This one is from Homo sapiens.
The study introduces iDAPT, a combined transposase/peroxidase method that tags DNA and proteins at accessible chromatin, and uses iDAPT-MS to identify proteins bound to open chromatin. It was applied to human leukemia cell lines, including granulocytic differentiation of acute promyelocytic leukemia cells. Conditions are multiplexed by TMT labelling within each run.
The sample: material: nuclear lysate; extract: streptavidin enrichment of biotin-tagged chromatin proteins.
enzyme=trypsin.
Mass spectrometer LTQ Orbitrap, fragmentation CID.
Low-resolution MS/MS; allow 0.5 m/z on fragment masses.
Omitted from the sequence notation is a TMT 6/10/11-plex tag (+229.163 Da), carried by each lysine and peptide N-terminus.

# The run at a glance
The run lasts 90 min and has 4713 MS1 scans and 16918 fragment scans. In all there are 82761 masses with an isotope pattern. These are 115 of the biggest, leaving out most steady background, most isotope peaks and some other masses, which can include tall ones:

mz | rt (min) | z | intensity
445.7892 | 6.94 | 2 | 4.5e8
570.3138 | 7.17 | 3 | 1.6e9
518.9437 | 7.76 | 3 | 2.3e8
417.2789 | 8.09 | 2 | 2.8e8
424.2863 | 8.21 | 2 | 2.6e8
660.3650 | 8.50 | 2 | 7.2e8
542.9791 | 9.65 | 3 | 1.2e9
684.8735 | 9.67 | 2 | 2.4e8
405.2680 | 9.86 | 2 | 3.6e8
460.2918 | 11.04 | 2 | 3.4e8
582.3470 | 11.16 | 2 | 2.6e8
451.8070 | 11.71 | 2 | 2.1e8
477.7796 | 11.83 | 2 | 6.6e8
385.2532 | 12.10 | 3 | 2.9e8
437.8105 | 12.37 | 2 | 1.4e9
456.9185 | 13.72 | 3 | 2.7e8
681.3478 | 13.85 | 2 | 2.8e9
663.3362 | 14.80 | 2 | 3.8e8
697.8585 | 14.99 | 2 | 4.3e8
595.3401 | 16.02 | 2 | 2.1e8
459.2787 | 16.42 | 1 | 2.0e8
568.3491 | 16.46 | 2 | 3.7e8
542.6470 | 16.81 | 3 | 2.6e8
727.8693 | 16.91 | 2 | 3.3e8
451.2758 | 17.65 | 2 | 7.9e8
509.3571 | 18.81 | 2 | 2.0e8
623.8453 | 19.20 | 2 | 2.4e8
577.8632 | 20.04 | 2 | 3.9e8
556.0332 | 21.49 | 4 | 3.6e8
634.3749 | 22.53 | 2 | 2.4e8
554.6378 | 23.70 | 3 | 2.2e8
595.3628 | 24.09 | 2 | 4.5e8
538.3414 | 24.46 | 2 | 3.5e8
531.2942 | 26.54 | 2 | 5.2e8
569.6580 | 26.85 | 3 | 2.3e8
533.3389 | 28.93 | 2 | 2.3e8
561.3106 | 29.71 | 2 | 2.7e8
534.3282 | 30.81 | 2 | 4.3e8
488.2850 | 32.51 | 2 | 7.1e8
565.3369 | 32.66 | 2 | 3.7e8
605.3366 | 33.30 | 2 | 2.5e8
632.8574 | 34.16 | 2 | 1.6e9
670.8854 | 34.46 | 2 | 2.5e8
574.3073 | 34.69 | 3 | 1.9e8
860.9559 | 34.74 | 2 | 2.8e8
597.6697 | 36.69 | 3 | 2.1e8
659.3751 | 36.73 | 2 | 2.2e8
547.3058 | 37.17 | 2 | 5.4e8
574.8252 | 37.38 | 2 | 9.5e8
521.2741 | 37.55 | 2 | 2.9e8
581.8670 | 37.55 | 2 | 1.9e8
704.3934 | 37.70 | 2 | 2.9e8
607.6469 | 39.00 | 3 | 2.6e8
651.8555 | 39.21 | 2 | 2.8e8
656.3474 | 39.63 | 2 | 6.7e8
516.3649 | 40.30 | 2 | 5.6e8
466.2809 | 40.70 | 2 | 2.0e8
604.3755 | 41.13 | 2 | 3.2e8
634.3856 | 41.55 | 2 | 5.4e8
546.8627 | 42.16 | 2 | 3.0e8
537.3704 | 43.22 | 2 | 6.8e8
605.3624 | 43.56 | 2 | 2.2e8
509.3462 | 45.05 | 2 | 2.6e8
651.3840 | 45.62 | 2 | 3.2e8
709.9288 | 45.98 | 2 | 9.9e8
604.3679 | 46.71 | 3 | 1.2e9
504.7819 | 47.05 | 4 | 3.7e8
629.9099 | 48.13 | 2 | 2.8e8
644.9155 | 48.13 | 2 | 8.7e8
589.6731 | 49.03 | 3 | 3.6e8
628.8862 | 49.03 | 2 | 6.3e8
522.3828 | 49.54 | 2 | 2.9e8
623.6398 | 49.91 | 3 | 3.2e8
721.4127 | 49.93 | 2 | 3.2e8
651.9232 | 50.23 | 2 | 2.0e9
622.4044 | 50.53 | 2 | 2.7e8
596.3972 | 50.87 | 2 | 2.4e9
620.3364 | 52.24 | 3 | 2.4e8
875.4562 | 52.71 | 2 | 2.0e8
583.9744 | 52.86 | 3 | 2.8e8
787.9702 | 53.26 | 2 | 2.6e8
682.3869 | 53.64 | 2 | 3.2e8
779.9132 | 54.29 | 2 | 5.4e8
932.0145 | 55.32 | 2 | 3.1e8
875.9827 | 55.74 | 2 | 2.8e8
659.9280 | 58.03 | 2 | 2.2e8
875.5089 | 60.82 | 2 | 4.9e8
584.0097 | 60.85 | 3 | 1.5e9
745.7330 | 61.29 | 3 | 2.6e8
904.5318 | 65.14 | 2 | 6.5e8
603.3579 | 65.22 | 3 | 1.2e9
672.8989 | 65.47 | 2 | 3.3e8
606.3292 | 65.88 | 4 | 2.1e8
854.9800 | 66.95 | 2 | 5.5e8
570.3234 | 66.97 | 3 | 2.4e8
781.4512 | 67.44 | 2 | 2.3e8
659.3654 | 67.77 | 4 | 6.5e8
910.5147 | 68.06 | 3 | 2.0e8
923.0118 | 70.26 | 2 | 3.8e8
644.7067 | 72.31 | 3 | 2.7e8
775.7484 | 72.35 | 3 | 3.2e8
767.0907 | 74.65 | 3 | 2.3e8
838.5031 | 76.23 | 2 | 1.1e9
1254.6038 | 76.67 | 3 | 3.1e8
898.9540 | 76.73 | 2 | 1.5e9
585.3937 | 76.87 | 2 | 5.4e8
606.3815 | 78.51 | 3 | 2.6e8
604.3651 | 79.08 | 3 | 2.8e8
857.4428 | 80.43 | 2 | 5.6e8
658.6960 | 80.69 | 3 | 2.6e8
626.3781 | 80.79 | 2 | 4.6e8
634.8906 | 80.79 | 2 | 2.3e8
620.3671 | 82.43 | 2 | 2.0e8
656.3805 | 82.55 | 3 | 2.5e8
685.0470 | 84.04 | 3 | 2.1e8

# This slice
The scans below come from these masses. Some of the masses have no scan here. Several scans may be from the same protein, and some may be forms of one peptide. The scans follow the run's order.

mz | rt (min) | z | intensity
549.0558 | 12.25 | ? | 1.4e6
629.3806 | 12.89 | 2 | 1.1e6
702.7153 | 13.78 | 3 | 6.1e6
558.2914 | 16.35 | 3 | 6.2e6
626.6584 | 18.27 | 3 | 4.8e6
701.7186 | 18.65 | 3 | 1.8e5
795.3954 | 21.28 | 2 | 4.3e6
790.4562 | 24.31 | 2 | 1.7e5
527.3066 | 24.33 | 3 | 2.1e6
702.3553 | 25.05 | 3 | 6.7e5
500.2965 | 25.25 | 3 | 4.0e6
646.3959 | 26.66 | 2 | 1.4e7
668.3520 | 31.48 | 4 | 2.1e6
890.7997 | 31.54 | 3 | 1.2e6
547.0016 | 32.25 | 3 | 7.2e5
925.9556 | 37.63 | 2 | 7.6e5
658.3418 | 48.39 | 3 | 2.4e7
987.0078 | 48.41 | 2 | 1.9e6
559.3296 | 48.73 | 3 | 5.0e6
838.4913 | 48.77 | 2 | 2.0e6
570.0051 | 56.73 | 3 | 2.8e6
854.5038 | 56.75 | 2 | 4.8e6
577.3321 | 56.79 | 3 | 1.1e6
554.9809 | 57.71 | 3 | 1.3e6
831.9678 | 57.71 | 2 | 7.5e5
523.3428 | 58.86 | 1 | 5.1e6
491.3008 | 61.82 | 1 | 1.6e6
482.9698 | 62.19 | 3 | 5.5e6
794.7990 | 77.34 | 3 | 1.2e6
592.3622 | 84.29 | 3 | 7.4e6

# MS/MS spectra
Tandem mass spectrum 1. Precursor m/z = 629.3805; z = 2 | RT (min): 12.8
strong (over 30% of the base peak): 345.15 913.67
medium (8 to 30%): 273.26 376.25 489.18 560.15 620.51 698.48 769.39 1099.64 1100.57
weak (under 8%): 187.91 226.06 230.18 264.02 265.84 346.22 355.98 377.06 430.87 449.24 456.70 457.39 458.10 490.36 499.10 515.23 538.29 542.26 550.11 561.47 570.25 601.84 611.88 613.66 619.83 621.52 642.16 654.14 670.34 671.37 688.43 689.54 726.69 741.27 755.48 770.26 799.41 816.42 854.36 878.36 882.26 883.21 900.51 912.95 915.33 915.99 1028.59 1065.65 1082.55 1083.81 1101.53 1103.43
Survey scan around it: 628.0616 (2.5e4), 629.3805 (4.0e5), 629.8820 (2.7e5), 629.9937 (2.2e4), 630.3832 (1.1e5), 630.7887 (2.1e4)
Peak identities:
m/z 376.25: y1
m/z 489.18: y2
m/z 560.15: y3
m/z 688.43: y4
m/z 913.67: y6
m/z 457.39: y6^2
m/z 345.15: b1
m/z 570.25: b3
m/z 698.48: b4
m/z 769.39: b5
m/z 882.26: b6
m/z 671.37: y4-17
m/z 799.41: y5-17
m/z 620.51: precursor-18^2
m/z 377.06: y1 13C
m/z 490.36: y2 13C
m/z 770.26: b5 13C
m/z 883.21: b6 13C
Top hit: DPQQALK
Confidence in the match: very high
Source protein: DNA excision repair protein ERCC-1 (ERCC1, P07992)

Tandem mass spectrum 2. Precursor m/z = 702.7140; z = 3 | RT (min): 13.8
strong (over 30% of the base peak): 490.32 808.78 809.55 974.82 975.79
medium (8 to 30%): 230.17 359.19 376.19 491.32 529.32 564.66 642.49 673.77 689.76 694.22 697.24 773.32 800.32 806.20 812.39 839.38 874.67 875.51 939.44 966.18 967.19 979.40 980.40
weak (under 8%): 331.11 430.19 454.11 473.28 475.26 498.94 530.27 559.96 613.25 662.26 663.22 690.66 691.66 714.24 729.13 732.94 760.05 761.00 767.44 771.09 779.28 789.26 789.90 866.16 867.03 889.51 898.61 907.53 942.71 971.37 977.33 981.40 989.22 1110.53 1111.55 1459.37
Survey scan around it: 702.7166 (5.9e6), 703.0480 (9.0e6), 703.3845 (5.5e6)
Peak identities:
m/z 376.19: y1
m/z 490.32: y2
m/z 662.26: y4
m/z 979.40: y7
m/z 689.76: y10^2
m/z 732.94: y11^2
m/z 839.38: y13^2
m/z 874.67: y14^2
m/z 359.19: b1
m/z 430.19: b2
m/z 529.32: b3
m/z 642.49: b4
m/z 971.37: b7
m/z 564.66: b8^2
m/z 808.78: b13^2
m/z 473.28: y2-17
m/z 331.11: a1
m/z 800.32: b13-18^2 or b13-17^2
m/z 491.32: y2 13C
m/z 530.27: b3 13C
m/z 980.40: y7 13C
Top hit: EAVLSNQRPGYGDNK
Confidence in the match: very high
Source protein: Homeobox protein Hox-B9 (HOXB9, P17482)

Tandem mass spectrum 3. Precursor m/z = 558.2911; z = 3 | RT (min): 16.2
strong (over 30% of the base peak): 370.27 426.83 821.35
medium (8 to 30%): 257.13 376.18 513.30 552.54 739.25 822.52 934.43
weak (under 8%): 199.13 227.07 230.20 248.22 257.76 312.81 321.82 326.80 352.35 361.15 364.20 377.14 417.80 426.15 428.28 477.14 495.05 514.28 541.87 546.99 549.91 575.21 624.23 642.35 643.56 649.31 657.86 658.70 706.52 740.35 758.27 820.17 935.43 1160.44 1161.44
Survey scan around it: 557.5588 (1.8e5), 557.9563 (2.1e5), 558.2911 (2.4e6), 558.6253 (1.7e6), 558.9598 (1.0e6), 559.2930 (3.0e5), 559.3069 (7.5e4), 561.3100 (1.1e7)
Peak identities:
m/z 376.18: y1
m/z 513.30: y2
m/z 257.13: y2^2
m/z 642.35: y3
m/z 321.82: y3^2
m/z 739.25: y4
m/z 370.27: y4^2
m/z 426.83: y5^2
m/z 549.91: y7^2
m/z 575.21: b3
m/z 821.35: b5
m/z 934.43: b6
m/z 1160.44: b8
m/z 417.80: y5-18^2
m/z 552.54: precursor-18^3
m/z 377.14: y1 13C
m/z 514.28: y2 13C
m/z 740.35: y4 13C
m/z 822.52: b5 13C
m/z 935.43: b6 13C
m/z 1161.44: b8 13C
Top hit: ESEMDLPEHK
Confidence in the match: very high
Source protein: Cytoplasmic dynein 2 intermediate chain 1 (DYNC2I1, Q8WVS4)

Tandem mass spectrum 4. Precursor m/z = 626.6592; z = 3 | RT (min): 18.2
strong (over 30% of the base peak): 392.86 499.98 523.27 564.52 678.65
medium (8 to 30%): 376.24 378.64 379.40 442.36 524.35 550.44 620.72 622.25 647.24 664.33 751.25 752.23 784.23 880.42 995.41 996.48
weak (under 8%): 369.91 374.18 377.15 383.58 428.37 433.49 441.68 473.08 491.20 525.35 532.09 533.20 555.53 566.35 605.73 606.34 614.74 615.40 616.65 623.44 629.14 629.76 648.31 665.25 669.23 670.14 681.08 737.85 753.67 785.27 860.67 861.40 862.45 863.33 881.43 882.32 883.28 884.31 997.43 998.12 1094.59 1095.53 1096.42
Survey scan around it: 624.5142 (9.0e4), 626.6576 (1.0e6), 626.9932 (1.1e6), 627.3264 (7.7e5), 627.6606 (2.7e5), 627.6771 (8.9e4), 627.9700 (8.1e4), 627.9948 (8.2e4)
Peak identities:
m/z 523.27: y2
m/z 622.25: y3
m/z 751.25: y4
m/z 880.42: y5
m/z 995.41: y6
m/z 1094.59: y7
m/z 737.85: y10^2
m/z 532.09: b3
m/z 647.24: b4
m/z 784.23: b5
m/z 392.86: b5^2
m/z 883.28: b6
m/z 442.36: b6^2
m/z 499.98: b7^2
m/z 564.52: b8^2
m/z 678.65: b10^2
m/z 752.23: b11^2
m/z 862.45: y5-18
m/z 669.23: b10-18^2
m/z 620.72: precursor-18^3
m/z 524.35: y2 13C
m/z 623.44: y3 13C
m/z 648.31: b4 13C
m/z 785.27: b5 13C
m/z 863.33: y5-18 13C
m/z 881.43: y5 13C
m/z 884.31: b6 13C
m/z 1095.53: y7 13C
Top hit: SSQDHVDEEVFK
Confidence in the match: very high
Source protein: Serine/threonine-protein kinase RIO1 (RIOK1, Q9BRS2)

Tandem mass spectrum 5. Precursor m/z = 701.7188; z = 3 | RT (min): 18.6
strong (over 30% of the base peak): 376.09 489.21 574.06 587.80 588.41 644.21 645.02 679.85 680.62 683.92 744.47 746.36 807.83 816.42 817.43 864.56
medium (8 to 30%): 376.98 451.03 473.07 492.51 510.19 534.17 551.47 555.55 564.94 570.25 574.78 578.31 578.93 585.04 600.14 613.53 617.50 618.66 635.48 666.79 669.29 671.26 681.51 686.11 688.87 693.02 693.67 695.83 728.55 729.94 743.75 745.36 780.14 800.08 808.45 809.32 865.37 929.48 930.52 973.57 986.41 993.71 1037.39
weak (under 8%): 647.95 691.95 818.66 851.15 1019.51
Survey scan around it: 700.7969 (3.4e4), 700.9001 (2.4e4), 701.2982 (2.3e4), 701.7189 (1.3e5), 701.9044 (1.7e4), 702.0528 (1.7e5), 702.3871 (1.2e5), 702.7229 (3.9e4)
Peak identities:
m/z 376.09: y1
m/z 489.21: y2
m/z 745.36: y4
m/z 816.42: y5
m/z 929.48: y6
m/z 473.07: b2
m/z 574.06: b3
m/z 1037.39: b8
m/z 587.80: b9^2
m/z 644.21: b10^2
m/z 679.85: b11^2
m/z 743.75: b12^2
m/z 807.83: b13^2
m/z 864.56: b14^2
m/z 1019.51: b8-18
m/z 695.83: precursor-18^3
m/z 376.98: y1 13C
m/z 817.43: y5 13C
Top hit: QDTSSSTTHLAQQLK
Confidence in the match: very high
Source protein: Anillin (ANLN, Q9NQW6)

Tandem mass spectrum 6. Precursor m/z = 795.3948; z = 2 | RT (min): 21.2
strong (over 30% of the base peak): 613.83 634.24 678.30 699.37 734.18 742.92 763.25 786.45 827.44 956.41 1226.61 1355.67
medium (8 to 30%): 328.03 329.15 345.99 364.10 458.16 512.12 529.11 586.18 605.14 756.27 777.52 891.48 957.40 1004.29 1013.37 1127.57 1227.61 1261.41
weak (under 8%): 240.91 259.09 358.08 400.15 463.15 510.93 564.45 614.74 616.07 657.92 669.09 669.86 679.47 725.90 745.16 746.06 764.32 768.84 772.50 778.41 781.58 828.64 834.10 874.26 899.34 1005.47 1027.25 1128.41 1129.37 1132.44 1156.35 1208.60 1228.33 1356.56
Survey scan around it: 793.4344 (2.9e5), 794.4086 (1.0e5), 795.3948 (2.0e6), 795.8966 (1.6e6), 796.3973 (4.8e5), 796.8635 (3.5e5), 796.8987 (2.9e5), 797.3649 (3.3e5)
Peak identities:
m/z 364.10: y3
m/z 463.15: y4
m/z 634.24: y6
m/z 763.25: y7
m/z 891.48: y9
m/z 1004.29: y10
m/z 1132.44: y11
m/z 1261.41: y12
m/z 329.15: b1
m/z 458.16: b2
m/z 586.18: b3
m/z 699.37: b4
m/z 756.27: b5
m/z 827.44: b6
m/z 956.41: b7
m/z 1013.37: b8
m/z 1127.57: b9
m/z 1226.61: b10
m/z 1355.67: b11
m/z 345.99: y3-18
m/z 745.16: y7-18
m/z 874.26: y9-17
m/z 1208.60: b10-18
m/z 786.45: precursor-18^2
m/z 764.32: y7 13C
m/z 957.40: b7 13C
m/z 1005.47: y10 13C
m/z 1128.41: b9 13C
m/z 1227.61: b10 13C
m/z 1356.56: b11 13C
Top hit: VEQLGAEGNVEES
Confidence in the match: very high
Source protein: Putative RNA-binding protein Luc7-like 2 (LUC7L2, Q9Y383)

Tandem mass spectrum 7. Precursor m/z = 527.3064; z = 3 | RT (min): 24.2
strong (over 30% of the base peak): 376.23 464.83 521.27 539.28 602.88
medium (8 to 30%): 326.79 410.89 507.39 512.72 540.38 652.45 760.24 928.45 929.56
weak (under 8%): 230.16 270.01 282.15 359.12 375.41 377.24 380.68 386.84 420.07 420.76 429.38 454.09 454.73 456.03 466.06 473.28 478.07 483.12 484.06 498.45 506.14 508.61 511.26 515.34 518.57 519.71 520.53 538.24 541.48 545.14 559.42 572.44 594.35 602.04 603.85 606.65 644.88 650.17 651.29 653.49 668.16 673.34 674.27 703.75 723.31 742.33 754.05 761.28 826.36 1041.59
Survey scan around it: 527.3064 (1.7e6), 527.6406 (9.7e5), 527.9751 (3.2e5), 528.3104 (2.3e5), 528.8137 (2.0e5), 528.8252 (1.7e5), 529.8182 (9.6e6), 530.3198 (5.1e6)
Peak identities:
m/z 376.23: y1
m/z 539.28: y2
m/z 652.45: y3
m/z 326.79: y3^2
m/z 723.31: y4
m/z 410.89: y5^2
m/z 559.42: b3
m/z 673.34: b4
m/z 760.24: b5
m/z 429.38: b6^2
m/z 928.45: b7
m/z 464.83: b7^2
m/z 1041.59: b8
m/z 602.88: b9^2
m/z 742.33: b5-18
m/z 512.72: b8-18^2 or b8-17^2
m/z 377.24: y1 13C
m/z 540.38: y2 13C
m/z 653.49: y3 13C
m/z 674.27: b4 13C
m/z 761.28: b5 13C
m/z 929.56: b7 13C
Top hit: ETVNSPAIYK
Confidence in the match: very high
Source protein: Probable U3 small nucleolar RNA-associated protein 11 (UTP11, Q9Y3A2)

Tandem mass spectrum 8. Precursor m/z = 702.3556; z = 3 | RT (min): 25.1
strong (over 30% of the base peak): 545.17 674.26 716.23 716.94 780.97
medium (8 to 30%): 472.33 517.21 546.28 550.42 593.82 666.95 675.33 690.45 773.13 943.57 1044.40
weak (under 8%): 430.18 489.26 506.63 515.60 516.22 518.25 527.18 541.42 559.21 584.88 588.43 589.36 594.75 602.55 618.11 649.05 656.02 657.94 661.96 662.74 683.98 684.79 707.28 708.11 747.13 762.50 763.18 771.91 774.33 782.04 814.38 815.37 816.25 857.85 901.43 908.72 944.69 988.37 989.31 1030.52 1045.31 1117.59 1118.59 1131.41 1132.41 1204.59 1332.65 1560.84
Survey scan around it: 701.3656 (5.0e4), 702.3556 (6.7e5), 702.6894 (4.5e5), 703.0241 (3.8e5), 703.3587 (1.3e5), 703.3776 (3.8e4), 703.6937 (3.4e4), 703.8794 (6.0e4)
Peak identities:
m/z 545.17: y5
m/z 674.26: y6
m/z 773.13: y7
m/z 901.43: y8
m/z 988.37: y9
m/z 430.18: b2
m/z 517.21: b3
m/z 814.38: b6
m/z 943.57: b7
m/z 472.33: b7^2
m/z 1030.52: b8
m/z 1117.59: b9
m/z 559.21: b9^2
m/z 1204.59: b10
m/z 1332.65: b11
m/z 666.95: b11^2
m/z 716.23: b12^2
m/z 1560.84: b13
m/z 780.97: b13^2
m/z 857.85: b15^2
m/z 527.18: y5-18
m/z 550.42: b9-18^2
m/z 593.82: b10-18^2
m/z 707.28: b12-18^2
m/z 771.91: b13-18^2
m/z 489.26: a3
m/z 518.25: b3 13C
m/z 546.28: y5 13C
m/z 675.33: y6 13C
m/z 774.33: y7 13C
m/z 815.37: b6 13C
m/z 944.69: b7 13C
Top hit: SLSPSLESSSQVEPGTDR
Confidence in the match: very high
Source protein: Enoyl-CoA delta isomerase 2 (ECI2, O75521)

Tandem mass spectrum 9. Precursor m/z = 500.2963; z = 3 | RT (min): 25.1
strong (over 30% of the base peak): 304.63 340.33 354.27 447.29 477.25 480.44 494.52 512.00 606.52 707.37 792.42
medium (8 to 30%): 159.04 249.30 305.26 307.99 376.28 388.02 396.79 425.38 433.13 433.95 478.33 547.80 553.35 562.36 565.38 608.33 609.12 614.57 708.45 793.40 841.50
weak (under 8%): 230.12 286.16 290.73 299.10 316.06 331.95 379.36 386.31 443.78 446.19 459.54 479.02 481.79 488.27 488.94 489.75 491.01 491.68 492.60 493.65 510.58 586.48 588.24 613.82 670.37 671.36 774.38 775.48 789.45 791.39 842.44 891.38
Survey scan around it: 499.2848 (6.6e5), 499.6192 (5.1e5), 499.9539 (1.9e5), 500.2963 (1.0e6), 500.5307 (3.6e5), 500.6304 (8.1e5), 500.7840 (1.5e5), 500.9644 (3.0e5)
Peak identities:
m/z 376.28: y1
m/z 477.25: y2
m/z 606.52: y3
m/z 792.42: y4
m/z 396.79: y4^2
m/z 446.19: y5^2
m/z 480.44: b2
m/z 608.33: b3
m/z 304.63: b3^2
m/z 707.37: b4
m/z 354.27: b4^2
m/z 447.29: b5^2
m/z 512.00: b6^2
m/z 562.36: b7^2
m/z 774.38: y4-18
m/z 553.35: b7-18^2
m/z 494.52: precursor-18^3
m/z 159.04: W immonium
m/z 478.33: y2 13C
m/z 708.45: b4 13C
m/z 793.40: y4 13C
Top hit: LHQVWETK
Confidence in the match: very high
Source protein: CASP8-associated protein 2 (CASP8AP2, Q9UKL3)

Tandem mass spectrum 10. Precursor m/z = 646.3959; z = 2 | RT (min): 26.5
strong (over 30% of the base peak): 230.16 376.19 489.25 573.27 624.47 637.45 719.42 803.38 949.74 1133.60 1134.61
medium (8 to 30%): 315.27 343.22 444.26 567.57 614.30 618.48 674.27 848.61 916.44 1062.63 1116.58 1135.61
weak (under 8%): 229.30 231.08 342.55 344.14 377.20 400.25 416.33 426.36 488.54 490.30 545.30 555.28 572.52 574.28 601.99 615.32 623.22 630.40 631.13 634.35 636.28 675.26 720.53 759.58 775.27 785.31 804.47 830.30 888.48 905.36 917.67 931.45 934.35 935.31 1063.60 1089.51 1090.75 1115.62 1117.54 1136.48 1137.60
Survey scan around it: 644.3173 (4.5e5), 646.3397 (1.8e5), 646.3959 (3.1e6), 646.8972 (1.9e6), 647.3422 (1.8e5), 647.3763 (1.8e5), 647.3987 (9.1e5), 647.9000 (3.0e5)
Peak identities:
m/z 376.19: y1
m/z 489.25: y2
m/z 618.48: y3
m/z 719.42: y4
m/z 848.61: y5
m/z 949.74: y6
m/z 343.22: b1
m/z 444.26: b2
m/z 573.27: b3
m/z 674.27: b4
m/z 803.38: b5
m/z 916.44: b6
m/z 931.45: y6-18
m/z 426.36: b2-18
m/z 555.28: b3-18
m/z 785.31: b5-18
m/z 315.27: a1
m/z 416.33: a2
m/z 545.30: a3
m/z 888.48: a6
m/z 637.45: precursor-18^2
m/z 377.20: y1 13C
m/z 490.30: y2 13C
m/z 574.28: b3 13C
m/z 675.26: b4 13C
m/z 720.53: y4 13C
m/z 804.47: b5 13C
Top hit: LTETELK
Confidence in the match: very high
Source protein: Melanoma inhibitory activity protein 2 (MIA2, Q96PC5) (or a close relative)

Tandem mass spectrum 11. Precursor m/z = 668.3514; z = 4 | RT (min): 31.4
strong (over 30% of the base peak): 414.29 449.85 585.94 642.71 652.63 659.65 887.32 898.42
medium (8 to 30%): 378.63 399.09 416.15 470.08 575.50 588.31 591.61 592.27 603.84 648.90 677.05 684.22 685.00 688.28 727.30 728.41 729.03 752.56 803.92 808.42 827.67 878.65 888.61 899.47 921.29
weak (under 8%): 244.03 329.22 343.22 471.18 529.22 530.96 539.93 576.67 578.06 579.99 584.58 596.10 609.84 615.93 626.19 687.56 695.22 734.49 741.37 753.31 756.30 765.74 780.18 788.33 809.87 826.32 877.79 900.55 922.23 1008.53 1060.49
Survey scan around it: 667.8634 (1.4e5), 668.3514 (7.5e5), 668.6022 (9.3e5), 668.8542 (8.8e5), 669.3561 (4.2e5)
Peak identities:
m/z 244.03: y2
m/z 470.08: y4
m/z 626.19: y5
m/z 727.30: y6
m/z 826.32: y7
m/z 603.84: y11^2
m/z 652.63: y12^2
m/z 688.28: y13^2
m/z 752.56: y14^2
m/z 887.32: y17^2
m/z 588.31: b4
m/z 756.30: b6
m/z 898.42: b8
m/z 449.85: b8^2
m/z 648.90: b12^2
m/z 684.22: b13^2
m/z 808.42: y7-18
m/z 728.41: a6
m/z 471.18: y4 13C
m/z 899.47: b8 13C
Top hit: ESAAPAAAPTAEAPPPSVVTRPEPQ
Confidence in the match: very high
Source protein: Probable ATP-dependent RNA helicase DDX17 (DDX17, Q92841)

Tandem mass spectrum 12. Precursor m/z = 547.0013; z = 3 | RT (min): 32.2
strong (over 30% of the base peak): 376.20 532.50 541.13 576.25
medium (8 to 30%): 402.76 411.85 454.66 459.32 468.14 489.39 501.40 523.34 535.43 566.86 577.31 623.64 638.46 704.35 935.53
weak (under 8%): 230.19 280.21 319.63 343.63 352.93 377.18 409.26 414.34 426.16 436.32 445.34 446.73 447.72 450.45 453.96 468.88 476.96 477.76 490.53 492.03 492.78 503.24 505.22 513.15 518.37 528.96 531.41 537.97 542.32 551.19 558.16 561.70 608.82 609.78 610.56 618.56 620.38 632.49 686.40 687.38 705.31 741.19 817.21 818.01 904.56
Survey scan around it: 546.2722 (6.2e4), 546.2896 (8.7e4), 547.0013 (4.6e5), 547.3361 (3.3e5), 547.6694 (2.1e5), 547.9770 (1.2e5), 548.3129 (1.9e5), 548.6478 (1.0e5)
Peak identities:
m/z 376.20: y1
m/z 489.39: y2
m/z 576.25: y3
m/z 704.35: y4
m/z 904.56: y6
m/z 501.40: y7^2
m/z 414.34: b2
m/z 551.19: b3
m/z 638.46: b4
m/z 411.85: b6^2
m/z 935.53: b7
m/z 468.14: b7^2
m/z 532.50: b8^2
m/z 632.49: b10^2
m/z 686.40: y4-18
m/z 620.38: b4-18
m/z 402.76: b6-18^2
m/z 459.32: b7-18^2
m/z 566.86: b9-18^2
m/z 623.64: b10-18^2
m/z 523.34: a3 or b8-18^2
m/z 541.13: precursor-18^3
m/z 377.18: y1 13C
m/z 490.53: y2 13C
m/z 577.31: y3 13C
m/z 705.31: y4 13C
Top hit: IAHSPSLQSLK
Confidence in the match: very high
Source protein: RNA exonuclease 1 homolog (REXO1, Q8N1G1)

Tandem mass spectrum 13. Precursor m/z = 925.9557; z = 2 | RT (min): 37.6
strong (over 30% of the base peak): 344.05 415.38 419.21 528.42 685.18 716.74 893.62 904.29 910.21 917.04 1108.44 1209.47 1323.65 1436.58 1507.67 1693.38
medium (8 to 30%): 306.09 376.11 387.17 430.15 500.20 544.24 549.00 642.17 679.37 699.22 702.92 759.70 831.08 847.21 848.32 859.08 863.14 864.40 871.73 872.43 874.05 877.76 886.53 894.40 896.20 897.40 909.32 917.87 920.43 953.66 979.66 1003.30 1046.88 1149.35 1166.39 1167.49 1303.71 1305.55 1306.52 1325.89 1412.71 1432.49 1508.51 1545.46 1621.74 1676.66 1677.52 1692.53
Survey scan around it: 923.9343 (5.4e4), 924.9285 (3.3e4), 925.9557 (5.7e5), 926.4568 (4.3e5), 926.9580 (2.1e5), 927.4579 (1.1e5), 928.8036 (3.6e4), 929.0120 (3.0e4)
Peak identities:
m/z 306.09: y2
m/z 419.21: y3
m/z 685.18: y5
m/z 848.32: y6
m/z 1108.44: y8
m/z 1209.47: y9
m/z 1323.65: y10
m/z 1436.58: y11
m/z 1507.67: y12
m/z 344.05: b1
m/z 415.38: b2
m/z 528.42: b3
m/z 642.17: b4
m/z 872.43: b6
m/z 1003.30: b7
m/z 1166.39: b8
m/z 1303.71: b9
m/z 1432.49: b10
m/z 716.74: b10^2
m/z 1676.66: b12
m/z 1305.55: y10-18
m/z 1306.52: y10-17
m/z 387.17: a2
m/z 500.20: a3
m/z 917.04: precursor-18^2
m/z 1167.49: b8 13C
m/z 1508.51: y12 13C
m/z 1677.52: b12 13C
Top hit: NAINTEMYHEIMR
Confidence in the match: very high
Source protein: Enoyl-CoA delta isomerase 2 (ECI2, O75521)

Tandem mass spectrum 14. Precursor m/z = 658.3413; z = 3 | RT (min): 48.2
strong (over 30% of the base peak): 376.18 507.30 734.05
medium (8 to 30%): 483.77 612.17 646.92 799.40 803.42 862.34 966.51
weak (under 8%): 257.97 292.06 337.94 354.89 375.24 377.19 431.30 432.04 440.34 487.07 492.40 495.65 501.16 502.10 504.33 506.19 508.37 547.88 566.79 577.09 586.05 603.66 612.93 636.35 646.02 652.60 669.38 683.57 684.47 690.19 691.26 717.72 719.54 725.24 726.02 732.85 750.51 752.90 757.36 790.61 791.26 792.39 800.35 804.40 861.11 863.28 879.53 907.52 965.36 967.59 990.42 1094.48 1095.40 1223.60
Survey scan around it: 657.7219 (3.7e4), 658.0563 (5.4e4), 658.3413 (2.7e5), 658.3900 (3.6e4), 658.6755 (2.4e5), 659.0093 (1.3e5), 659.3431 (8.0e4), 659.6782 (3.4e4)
Peak identities:
m/z 376.18: y1
m/z 507.30: y2
m/z 636.35: y3
m/z 750.51: y4
m/z 879.53: y5
m/z 504.33: y6^2
m/z 586.05: y7^2
m/z 690.19: b4
m/z 803.42: b5
m/z 966.51: b6
m/z 483.77: b6^2
m/z 1094.48: b7
m/z 547.88: b7^2
m/z 1223.60: b8
m/z 612.17: b8^2
m/z 669.38: b9^2
m/z 734.05: b10^2
m/z 799.40: b11^2
m/z 862.34: y5-17
m/z 652.60: precursor-18^3
m/z 377.19: y1 13C
m/z 508.37: y2 13C
m/z 691.26: b4 13C
m/z 804.40: b5 13C
m/z 863.28: y5-17 13C
m/z 967.59: b6 13C
m/z 1095.40: b7 13C
Top hit: VMTELYQENEMK
Confidence in the match: very high
Source protein: Melanoma inhibitory activity protein 2 (MIA2, Q96PC5) (or a close relative)

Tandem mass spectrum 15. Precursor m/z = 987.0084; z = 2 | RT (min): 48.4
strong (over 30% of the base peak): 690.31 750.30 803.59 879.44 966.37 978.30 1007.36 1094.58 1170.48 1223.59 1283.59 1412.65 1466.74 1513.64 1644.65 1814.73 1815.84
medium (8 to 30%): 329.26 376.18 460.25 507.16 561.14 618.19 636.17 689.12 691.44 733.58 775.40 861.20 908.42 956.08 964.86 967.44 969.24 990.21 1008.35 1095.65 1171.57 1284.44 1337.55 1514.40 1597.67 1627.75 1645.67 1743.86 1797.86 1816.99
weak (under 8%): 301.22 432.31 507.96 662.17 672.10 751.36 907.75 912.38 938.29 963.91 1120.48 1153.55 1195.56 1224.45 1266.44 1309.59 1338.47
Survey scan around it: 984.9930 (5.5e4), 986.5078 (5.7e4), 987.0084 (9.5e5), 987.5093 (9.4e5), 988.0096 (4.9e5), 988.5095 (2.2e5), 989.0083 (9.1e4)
Same neutral mass as scan 14, in a different charge state and at about the same time. The peaks in common include that scan's b6, b7, b8, y1, y2, y3, y4 and y5.
Peak identities:
m/z 376.18: y1
m/z 507.16: y2
m/z 636.17: y3
m/z 750.30: y4
m/z 879.44: y5
m/z 1007.36: y6
m/z 1170.48: y7
m/z 1283.59: y8
m/z 1412.65: y9
m/z 1513.64: y10
m/z 1644.65: y11
m/z 329.26: b1
m/z 460.25: b2
m/z 561.14: b3
m/z 690.31: b4
m/z 803.59: b5
m/z 966.37: b6
m/z 1094.58: b7
m/z 1223.59: b8
m/z 1337.55: b9
m/z 1466.74: b10
m/z 1597.67: b11
m/z 618.19: y3-18
m/z 1153.55: y7-17
m/z 1266.44: y8-17
m/z 1627.75: y11-17
m/z 672.10: b4-18
m/z 301.22: a1
m/z 432.31: a2
m/z 662.17: a4
m/z 775.40: a5
m/z 1195.56: a8
m/z 1309.59: a9
m/z 978.30: precursor-18^2
m/z 507.96: y2 13C
m/z 691.44: b4 13C
m/z 751.36: y4 13C
m/z 967.44: b6 13C
m/z 1008.35: y6 13C
m/z 1095.65: b7 13C
m/z 1171.57: y7 13C
m/z 1224.45: b8 13C
m/z 1284.44: y8 13C
m/z 1338.47: b9 13C
m/z 1645.67: y11 13C
Top hit: VMTELYQENEMK
Confidence in the match: very high
Source protein: Melanoma inhibitory activity protein 2 (MIA2, Q96PC5) (or a close relative)

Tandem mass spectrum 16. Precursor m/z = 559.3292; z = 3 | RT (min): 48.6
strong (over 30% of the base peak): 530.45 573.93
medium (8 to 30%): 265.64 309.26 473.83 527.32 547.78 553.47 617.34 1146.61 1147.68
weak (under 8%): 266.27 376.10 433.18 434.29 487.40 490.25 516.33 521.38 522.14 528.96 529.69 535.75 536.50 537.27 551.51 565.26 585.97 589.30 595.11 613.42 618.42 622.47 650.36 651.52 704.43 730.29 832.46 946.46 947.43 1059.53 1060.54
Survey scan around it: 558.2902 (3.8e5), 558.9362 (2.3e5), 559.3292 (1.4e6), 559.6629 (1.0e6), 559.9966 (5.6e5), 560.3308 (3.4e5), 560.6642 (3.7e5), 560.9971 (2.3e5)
Peak identities:
m/z 376.10: y1
m/z 433.18: y2
m/z 265.64: y3^2
m/z 617.34: y4
m/z 309.26: y4^2
m/z 589.30: b3
m/z 832.46: b5
m/z 946.46: b6
m/z 473.83: b6^2
m/z 1059.53: b7
m/z 1146.61: b8
m/z 573.93: b8^2
m/z 521.38: b7-18^2
m/z 530.45: b7^2 or y3
m/z 553.47: precursor-18^3
m/z 434.29: y2 13C
m/z 618.42: y4 13C
m/z 947.43: b6 13C
m/z 1060.54: b7 13C
m/z 1147.68: b8 13C
Top hit: VFIDQNLSPGK
Confidence in the match: very high
Source protein: Transcription factor Dp-1 (TFDP1, Q14186)

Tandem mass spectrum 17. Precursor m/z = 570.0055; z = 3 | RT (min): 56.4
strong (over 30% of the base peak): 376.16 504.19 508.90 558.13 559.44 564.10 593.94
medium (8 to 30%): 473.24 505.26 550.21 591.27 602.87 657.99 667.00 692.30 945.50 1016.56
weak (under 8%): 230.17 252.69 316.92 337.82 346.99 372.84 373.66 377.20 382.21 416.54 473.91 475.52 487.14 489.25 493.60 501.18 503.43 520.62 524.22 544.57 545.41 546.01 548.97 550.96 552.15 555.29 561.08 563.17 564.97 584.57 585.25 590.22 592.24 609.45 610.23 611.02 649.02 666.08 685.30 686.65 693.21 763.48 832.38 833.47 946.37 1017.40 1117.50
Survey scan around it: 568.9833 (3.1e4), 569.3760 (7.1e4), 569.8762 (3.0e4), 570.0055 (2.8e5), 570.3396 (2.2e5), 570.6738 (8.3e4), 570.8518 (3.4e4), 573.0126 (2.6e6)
Peak identities:
m/z 376.16: y1
m/z 504.19: y2
m/z 252.69: y2^2
m/z 591.27: y3
m/z 692.30: y4
m/z 763.48: y5
m/z 382.21: y5^2
m/z 685.30: b4
m/z 832.38: b5
m/z 945.50: b6
m/z 473.24: b6^2
m/z 1016.56: b7
m/z 508.90: b7^2
m/z 559.44: b8^2
m/z 602.87: b9^2
m/z 667.00: b10^2
m/z 555.29: b3-17
m/z 550.21: b8-18^2
m/z 593.94: b9-18^2
m/z 657.99: b10-18^2
m/z 564.10: precursor-18^3
m/z 377.20: y1 13C
m/z 505.26: y2 13C
m/z 592.24: y3 13C
m/z 693.21: y4 13C
m/z 833.47: b5 13C
m/z 946.37: b6 13C
m/z 1017.40: b7 13C
Top hit: NVELFIATSQK
Confidence in the match: very high
Source protein: Condensin-2 complex subunit H2 (NCAPH2, Q6IBW4)

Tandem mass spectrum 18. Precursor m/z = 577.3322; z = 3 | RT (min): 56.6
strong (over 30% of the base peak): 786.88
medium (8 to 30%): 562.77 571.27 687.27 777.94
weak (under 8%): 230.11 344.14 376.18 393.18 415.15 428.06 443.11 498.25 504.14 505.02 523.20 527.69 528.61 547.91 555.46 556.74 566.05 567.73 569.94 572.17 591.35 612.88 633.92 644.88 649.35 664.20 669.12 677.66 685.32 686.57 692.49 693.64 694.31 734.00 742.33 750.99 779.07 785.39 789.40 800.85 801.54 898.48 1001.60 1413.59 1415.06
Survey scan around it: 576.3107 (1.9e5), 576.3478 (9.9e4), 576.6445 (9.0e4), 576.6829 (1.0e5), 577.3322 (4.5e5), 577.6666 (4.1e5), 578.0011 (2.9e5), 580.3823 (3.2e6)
Peak identities: none made
Top hit: no confident match

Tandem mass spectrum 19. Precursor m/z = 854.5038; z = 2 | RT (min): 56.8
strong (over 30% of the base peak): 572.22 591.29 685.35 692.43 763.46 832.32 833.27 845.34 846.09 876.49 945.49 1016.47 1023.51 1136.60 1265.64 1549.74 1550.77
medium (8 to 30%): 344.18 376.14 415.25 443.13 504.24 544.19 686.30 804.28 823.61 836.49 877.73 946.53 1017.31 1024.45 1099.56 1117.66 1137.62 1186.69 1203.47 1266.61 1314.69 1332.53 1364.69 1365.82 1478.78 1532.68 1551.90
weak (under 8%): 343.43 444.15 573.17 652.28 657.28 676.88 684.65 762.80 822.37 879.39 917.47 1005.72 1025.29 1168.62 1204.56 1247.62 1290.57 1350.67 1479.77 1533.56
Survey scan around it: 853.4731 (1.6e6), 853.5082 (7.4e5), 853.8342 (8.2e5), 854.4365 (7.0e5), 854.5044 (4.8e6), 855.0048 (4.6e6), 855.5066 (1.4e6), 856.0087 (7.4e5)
The same neutral mass as scan 17, at another charge and at about the same time. The peaks in common include that scan's b5, b6, b7, y1, y2, y3, y4 and y5.
Peak identities:
m/z 376.14: y1
m/z 504.24: y2
m/z 591.29: y3
m/z 692.43: y4
m/z 763.46: y5
m/z 876.49: y6
m/z 1023.51: y7
m/z 1136.60: y8
m/z 1265.64: y9
m/z 1364.69: y10
m/z 344.18: b1
m/z 443.13: b2
m/z 572.22: b3
m/z 685.35: b4
m/z 832.32: b5
m/z 945.49: b6
m/z 1016.47: b7
m/z 1117.66: b8
m/z 1204.56: b9
m/z 1332.53: b10
m/z 1247.62: y9-18
m/z 1099.56: b8-18
m/z 1186.69: b9-18
m/z 1314.69: b10-18
m/z 415.25: a2
m/z 544.19: a3
m/z 657.28: a4
m/z 917.47: a6
m/z 845.34: precursor-18^2
m/z 444.15: b2 13C
m/z 573.17: b3 13C
m/z 686.30: b4 13C
m/z 833.27: b5 13C
m/z 946.53: b6 13C
m/z 1017.31: b7 13C
m/z 1024.45: y7 13C
m/z 1137.62: y8 13C
m/z 1266.61: y9 13C
Top hit: NVELFIATSQK
Confidence in the match: very high
Source protein: Condensin-2 complex subunit H2 (NCAPH2, Q6IBW4)

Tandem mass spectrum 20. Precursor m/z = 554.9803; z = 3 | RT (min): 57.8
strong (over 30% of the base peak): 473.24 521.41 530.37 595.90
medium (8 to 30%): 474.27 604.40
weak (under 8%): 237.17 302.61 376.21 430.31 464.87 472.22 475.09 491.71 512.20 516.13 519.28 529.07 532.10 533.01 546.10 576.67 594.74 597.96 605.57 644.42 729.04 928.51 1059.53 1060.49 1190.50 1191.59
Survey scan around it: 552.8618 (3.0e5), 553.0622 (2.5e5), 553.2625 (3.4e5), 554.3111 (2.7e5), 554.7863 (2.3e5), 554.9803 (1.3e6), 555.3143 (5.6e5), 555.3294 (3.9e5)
Peak identities:
m/z 376.21: y1
m/z 473.24: y2
m/z 237.17: y2^2
m/z 604.40: y3
m/z 302.61: y3^2
m/z 1059.53: b7
m/z 530.37: b7^2
m/z 595.90: b8^2
m/z 928.51: b6-18
m/z 464.87: b6-18^2
m/z 521.41: b7-18^2
m/z 474.27: y2 13C
m/z 605.57: y3 13C
m/z 1060.49: b7 13C
Top hit: QEQLMSLMPK
Confidence in the match: high
Source protein: Transmembrane protein 59 (TMEM59, Q9BXS4)

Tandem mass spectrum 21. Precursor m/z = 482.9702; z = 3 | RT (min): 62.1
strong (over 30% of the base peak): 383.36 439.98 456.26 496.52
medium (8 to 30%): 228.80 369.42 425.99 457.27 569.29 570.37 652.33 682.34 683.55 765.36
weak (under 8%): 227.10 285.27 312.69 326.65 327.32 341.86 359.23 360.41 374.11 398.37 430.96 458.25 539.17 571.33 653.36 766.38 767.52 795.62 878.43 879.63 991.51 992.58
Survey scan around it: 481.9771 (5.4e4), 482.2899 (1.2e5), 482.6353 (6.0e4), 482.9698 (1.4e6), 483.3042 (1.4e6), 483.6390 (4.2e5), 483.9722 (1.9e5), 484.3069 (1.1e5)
Peak identities:
m/z 456.26: y4
m/z 228.80: y4^2
m/z 569.29: y5
m/z 285.27: y5^2
m/z 682.34: y6
m/z 341.86: y6^2
m/z 539.17: b3
m/z 652.33: b4
m/z 326.65: b4^2
m/z 765.36: b5
m/z 383.36: b5^2
m/z 878.43: b6
m/z 439.98: b6^2
m/z 991.51: b7
m/z 496.52: b7^2
m/z 457.27: y4 13C
m/z 570.37: y5 13C
m/z 653.36: b4 13C
m/z 766.38: b5 13C
m/z 992.58: b7 13C
Top hit: HGDLLLLPALR
Confidence in the match: very high
Source protein: Beta-1,3-galactosyltransferase 6 (B3GALT6, Q96L58)

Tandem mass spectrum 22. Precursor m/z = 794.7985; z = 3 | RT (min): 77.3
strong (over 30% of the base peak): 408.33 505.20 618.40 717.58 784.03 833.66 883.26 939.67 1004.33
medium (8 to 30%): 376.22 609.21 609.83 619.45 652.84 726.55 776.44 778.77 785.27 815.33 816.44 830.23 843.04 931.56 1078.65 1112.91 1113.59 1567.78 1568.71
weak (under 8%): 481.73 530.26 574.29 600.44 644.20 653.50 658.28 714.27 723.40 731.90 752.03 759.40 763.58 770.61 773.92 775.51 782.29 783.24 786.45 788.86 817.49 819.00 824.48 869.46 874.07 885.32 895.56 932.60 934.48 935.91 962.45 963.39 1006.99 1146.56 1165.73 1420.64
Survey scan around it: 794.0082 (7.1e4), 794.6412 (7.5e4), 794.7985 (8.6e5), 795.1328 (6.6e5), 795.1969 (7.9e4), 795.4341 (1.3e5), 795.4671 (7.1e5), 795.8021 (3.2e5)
Peak identities:
m/z 376.22: y1
m/z 505.20: y2
m/z 618.40: y3
m/z 717.58: y4
m/z 816.44: y5
m/z 931.56: y6
m/z 1078.65: y7
m/z 1165.73: y8
m/z 1420.64: y11
m/z 1567.78: y12
m/z 815.33: b3
m/z 408.33: b3^2
m/z 962.45: b4
m/z 481.73: b4^2
m/z 530.26: b5^2
m/z 1146.56: b6
m/z 609.21: b7^2
m/z 652.84: b8^2
m/z 726.55: b9^2
m/z 784.03: b10^2
m/z 833.66: b11^2
m/z 883.26: b12^2
m/z 939.67: b13^2
m/z 1004.33: b14^2
m/z 824.48: b11-18^2
m/z 874.07: b12-18^2
m/z 788.86: precursor-18^3
m/z 619.45: y3 13C
m/z 817.49: y5 13C
m/z 932.60: y6 13C
m/z 1568.71: y12 13C
Top hit: KLDFPSASFDVVLEK
Confidence in the match: very high
Source protein: EEF1A lysine methyltransferase 4 (EEF1AKMT4, P0DPD7) (or a close relative)

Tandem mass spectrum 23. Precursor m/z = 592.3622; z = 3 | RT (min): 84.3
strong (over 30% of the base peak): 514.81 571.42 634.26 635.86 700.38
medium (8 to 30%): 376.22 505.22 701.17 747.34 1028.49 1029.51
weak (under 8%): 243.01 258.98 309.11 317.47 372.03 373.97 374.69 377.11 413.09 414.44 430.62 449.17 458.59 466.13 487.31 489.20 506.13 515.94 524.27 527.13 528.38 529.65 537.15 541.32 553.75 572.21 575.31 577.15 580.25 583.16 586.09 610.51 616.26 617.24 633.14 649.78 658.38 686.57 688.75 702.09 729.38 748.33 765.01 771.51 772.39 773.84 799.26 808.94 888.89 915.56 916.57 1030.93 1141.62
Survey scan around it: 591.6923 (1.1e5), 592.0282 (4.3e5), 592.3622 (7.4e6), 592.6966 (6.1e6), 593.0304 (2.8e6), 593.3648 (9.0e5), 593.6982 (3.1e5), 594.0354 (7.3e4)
Peak identities:
m/z 376.22: y1
m/z 505.22: y2
m/z 634.26: y3
m/z 747.34: y4
m/z 658.38: b4
m/z 771.51: b5
m/z 915.56: b7
m/z 1028.49: b8
m/z 514.81: b8^2
m/z 1141.62: b9
m/z 571.42: b9^2
m/z 635.86: b10^2
m/z 700.38: b11^2
m/z 487.31: y2-18
m/z 729.38: y4-18
m/z 449.17: b7-18^2
m/z 377.11: y1 13C
m/z 506.13: y2 13C
m/z 748.33: y4 13C
m/z 772.39: b5 13C
m/z 916.57: b7 13C
Top hit: LALMLSGLIEEK
Confidence in the match: very high
Source protein: Melanoma inhibitory activity protein 2 (MIA2, Q96PC5)

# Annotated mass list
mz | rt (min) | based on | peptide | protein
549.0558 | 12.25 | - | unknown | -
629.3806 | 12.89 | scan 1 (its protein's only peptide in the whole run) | DPQQALK | ERCC1 (rests on one peptide)
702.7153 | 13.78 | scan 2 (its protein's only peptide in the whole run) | EAVLSNQRPGYGDNK | HOXB9 (rests on one peptide)
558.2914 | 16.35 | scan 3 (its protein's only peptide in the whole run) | ESEMDLPEHK | DYNC2I1 (rests on one peptide)
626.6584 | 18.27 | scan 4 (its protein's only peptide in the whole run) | SSQDHVDEEVFK | RIOK1 (rests on one peptide)
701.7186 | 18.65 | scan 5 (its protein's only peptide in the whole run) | QDTSSSTTHLAQQLK | ANLN (rests on one peptide)
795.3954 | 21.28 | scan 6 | VEQLGAEGNVEES | LUC7L2
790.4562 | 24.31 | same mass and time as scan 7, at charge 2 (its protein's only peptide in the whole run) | ETVNSPAIYK | UTP11 (rests on one peptide)
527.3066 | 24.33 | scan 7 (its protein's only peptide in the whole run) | ETVNSPAIYK | UTP11 (rests on one peptide)
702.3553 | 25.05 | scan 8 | SLSPSLESSSQVEPGTDR | ECI2
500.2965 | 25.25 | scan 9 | LHQVWETK | CASP8AP2
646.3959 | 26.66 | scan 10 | LTETELK | MIA2 (or a close relative)
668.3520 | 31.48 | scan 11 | ESAAPAAAPTAEAPPPSVVTRPEPQ | DDX17
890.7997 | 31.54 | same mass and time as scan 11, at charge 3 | ESAAPAAAPTAEAPPPSVVTRPEPQ | DDX17
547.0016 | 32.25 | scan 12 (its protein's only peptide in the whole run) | IAHSPSLQSLK | REXO1 (rests on one peptide)
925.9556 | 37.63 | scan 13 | NAINTEMYHEIMR | ECI2
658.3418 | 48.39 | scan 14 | VMTELYQENEMK | MIA2 (or a close relative)
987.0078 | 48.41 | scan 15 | VMTELYQENEMK | MIA2 (or a close relative)
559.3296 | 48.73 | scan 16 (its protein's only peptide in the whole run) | VFIDQNLSPGK | TFDP1 (rests on one peptide)
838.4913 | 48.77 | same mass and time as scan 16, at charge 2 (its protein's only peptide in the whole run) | VFIDQNLSPGK | TFDP1 (rests on one peptide)
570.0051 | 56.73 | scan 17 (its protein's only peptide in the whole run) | NVELFIATSQK | NCAPH2 (rests on one peptide)
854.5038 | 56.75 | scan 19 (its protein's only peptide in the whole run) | NVELFIATSQK | NCAPH2 (rests on one peptide)
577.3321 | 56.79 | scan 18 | unknown | -
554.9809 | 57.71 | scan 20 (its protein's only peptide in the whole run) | QEQLMSLMPK | TMEM59 (rests on one peptide)
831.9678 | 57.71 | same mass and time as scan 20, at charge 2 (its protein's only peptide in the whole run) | QEQLMSLMPK | TMEM59 (rests on one peptide)
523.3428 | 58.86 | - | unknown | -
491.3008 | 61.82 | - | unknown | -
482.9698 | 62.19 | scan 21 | HGDLLLLPALR | B3GALT6
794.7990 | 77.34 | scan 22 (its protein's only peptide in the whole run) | KLDFPSASFDVVLEK | EEF1AKMT4 (or a close relative) (rests on one peptide)
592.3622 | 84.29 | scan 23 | LALMLSGLIEEK | MIA2

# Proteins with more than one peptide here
- Scans 8 and 13: 2 peptides of Enoyl-CoA delta isomerase 2 (ECI2, O75521). These scans cover residues 117-134 and 162-174 of its 394 residues.
- Scans 10, 14, 15 and 23: 3 peptides of Melanoma inhibitory activity protein 2 (MIA2, Q96PC5). These scans cover residues 686-697, 992-1003 and 1096-1102 of its 1412 residues. 2 of the peptides could also come from a close relative.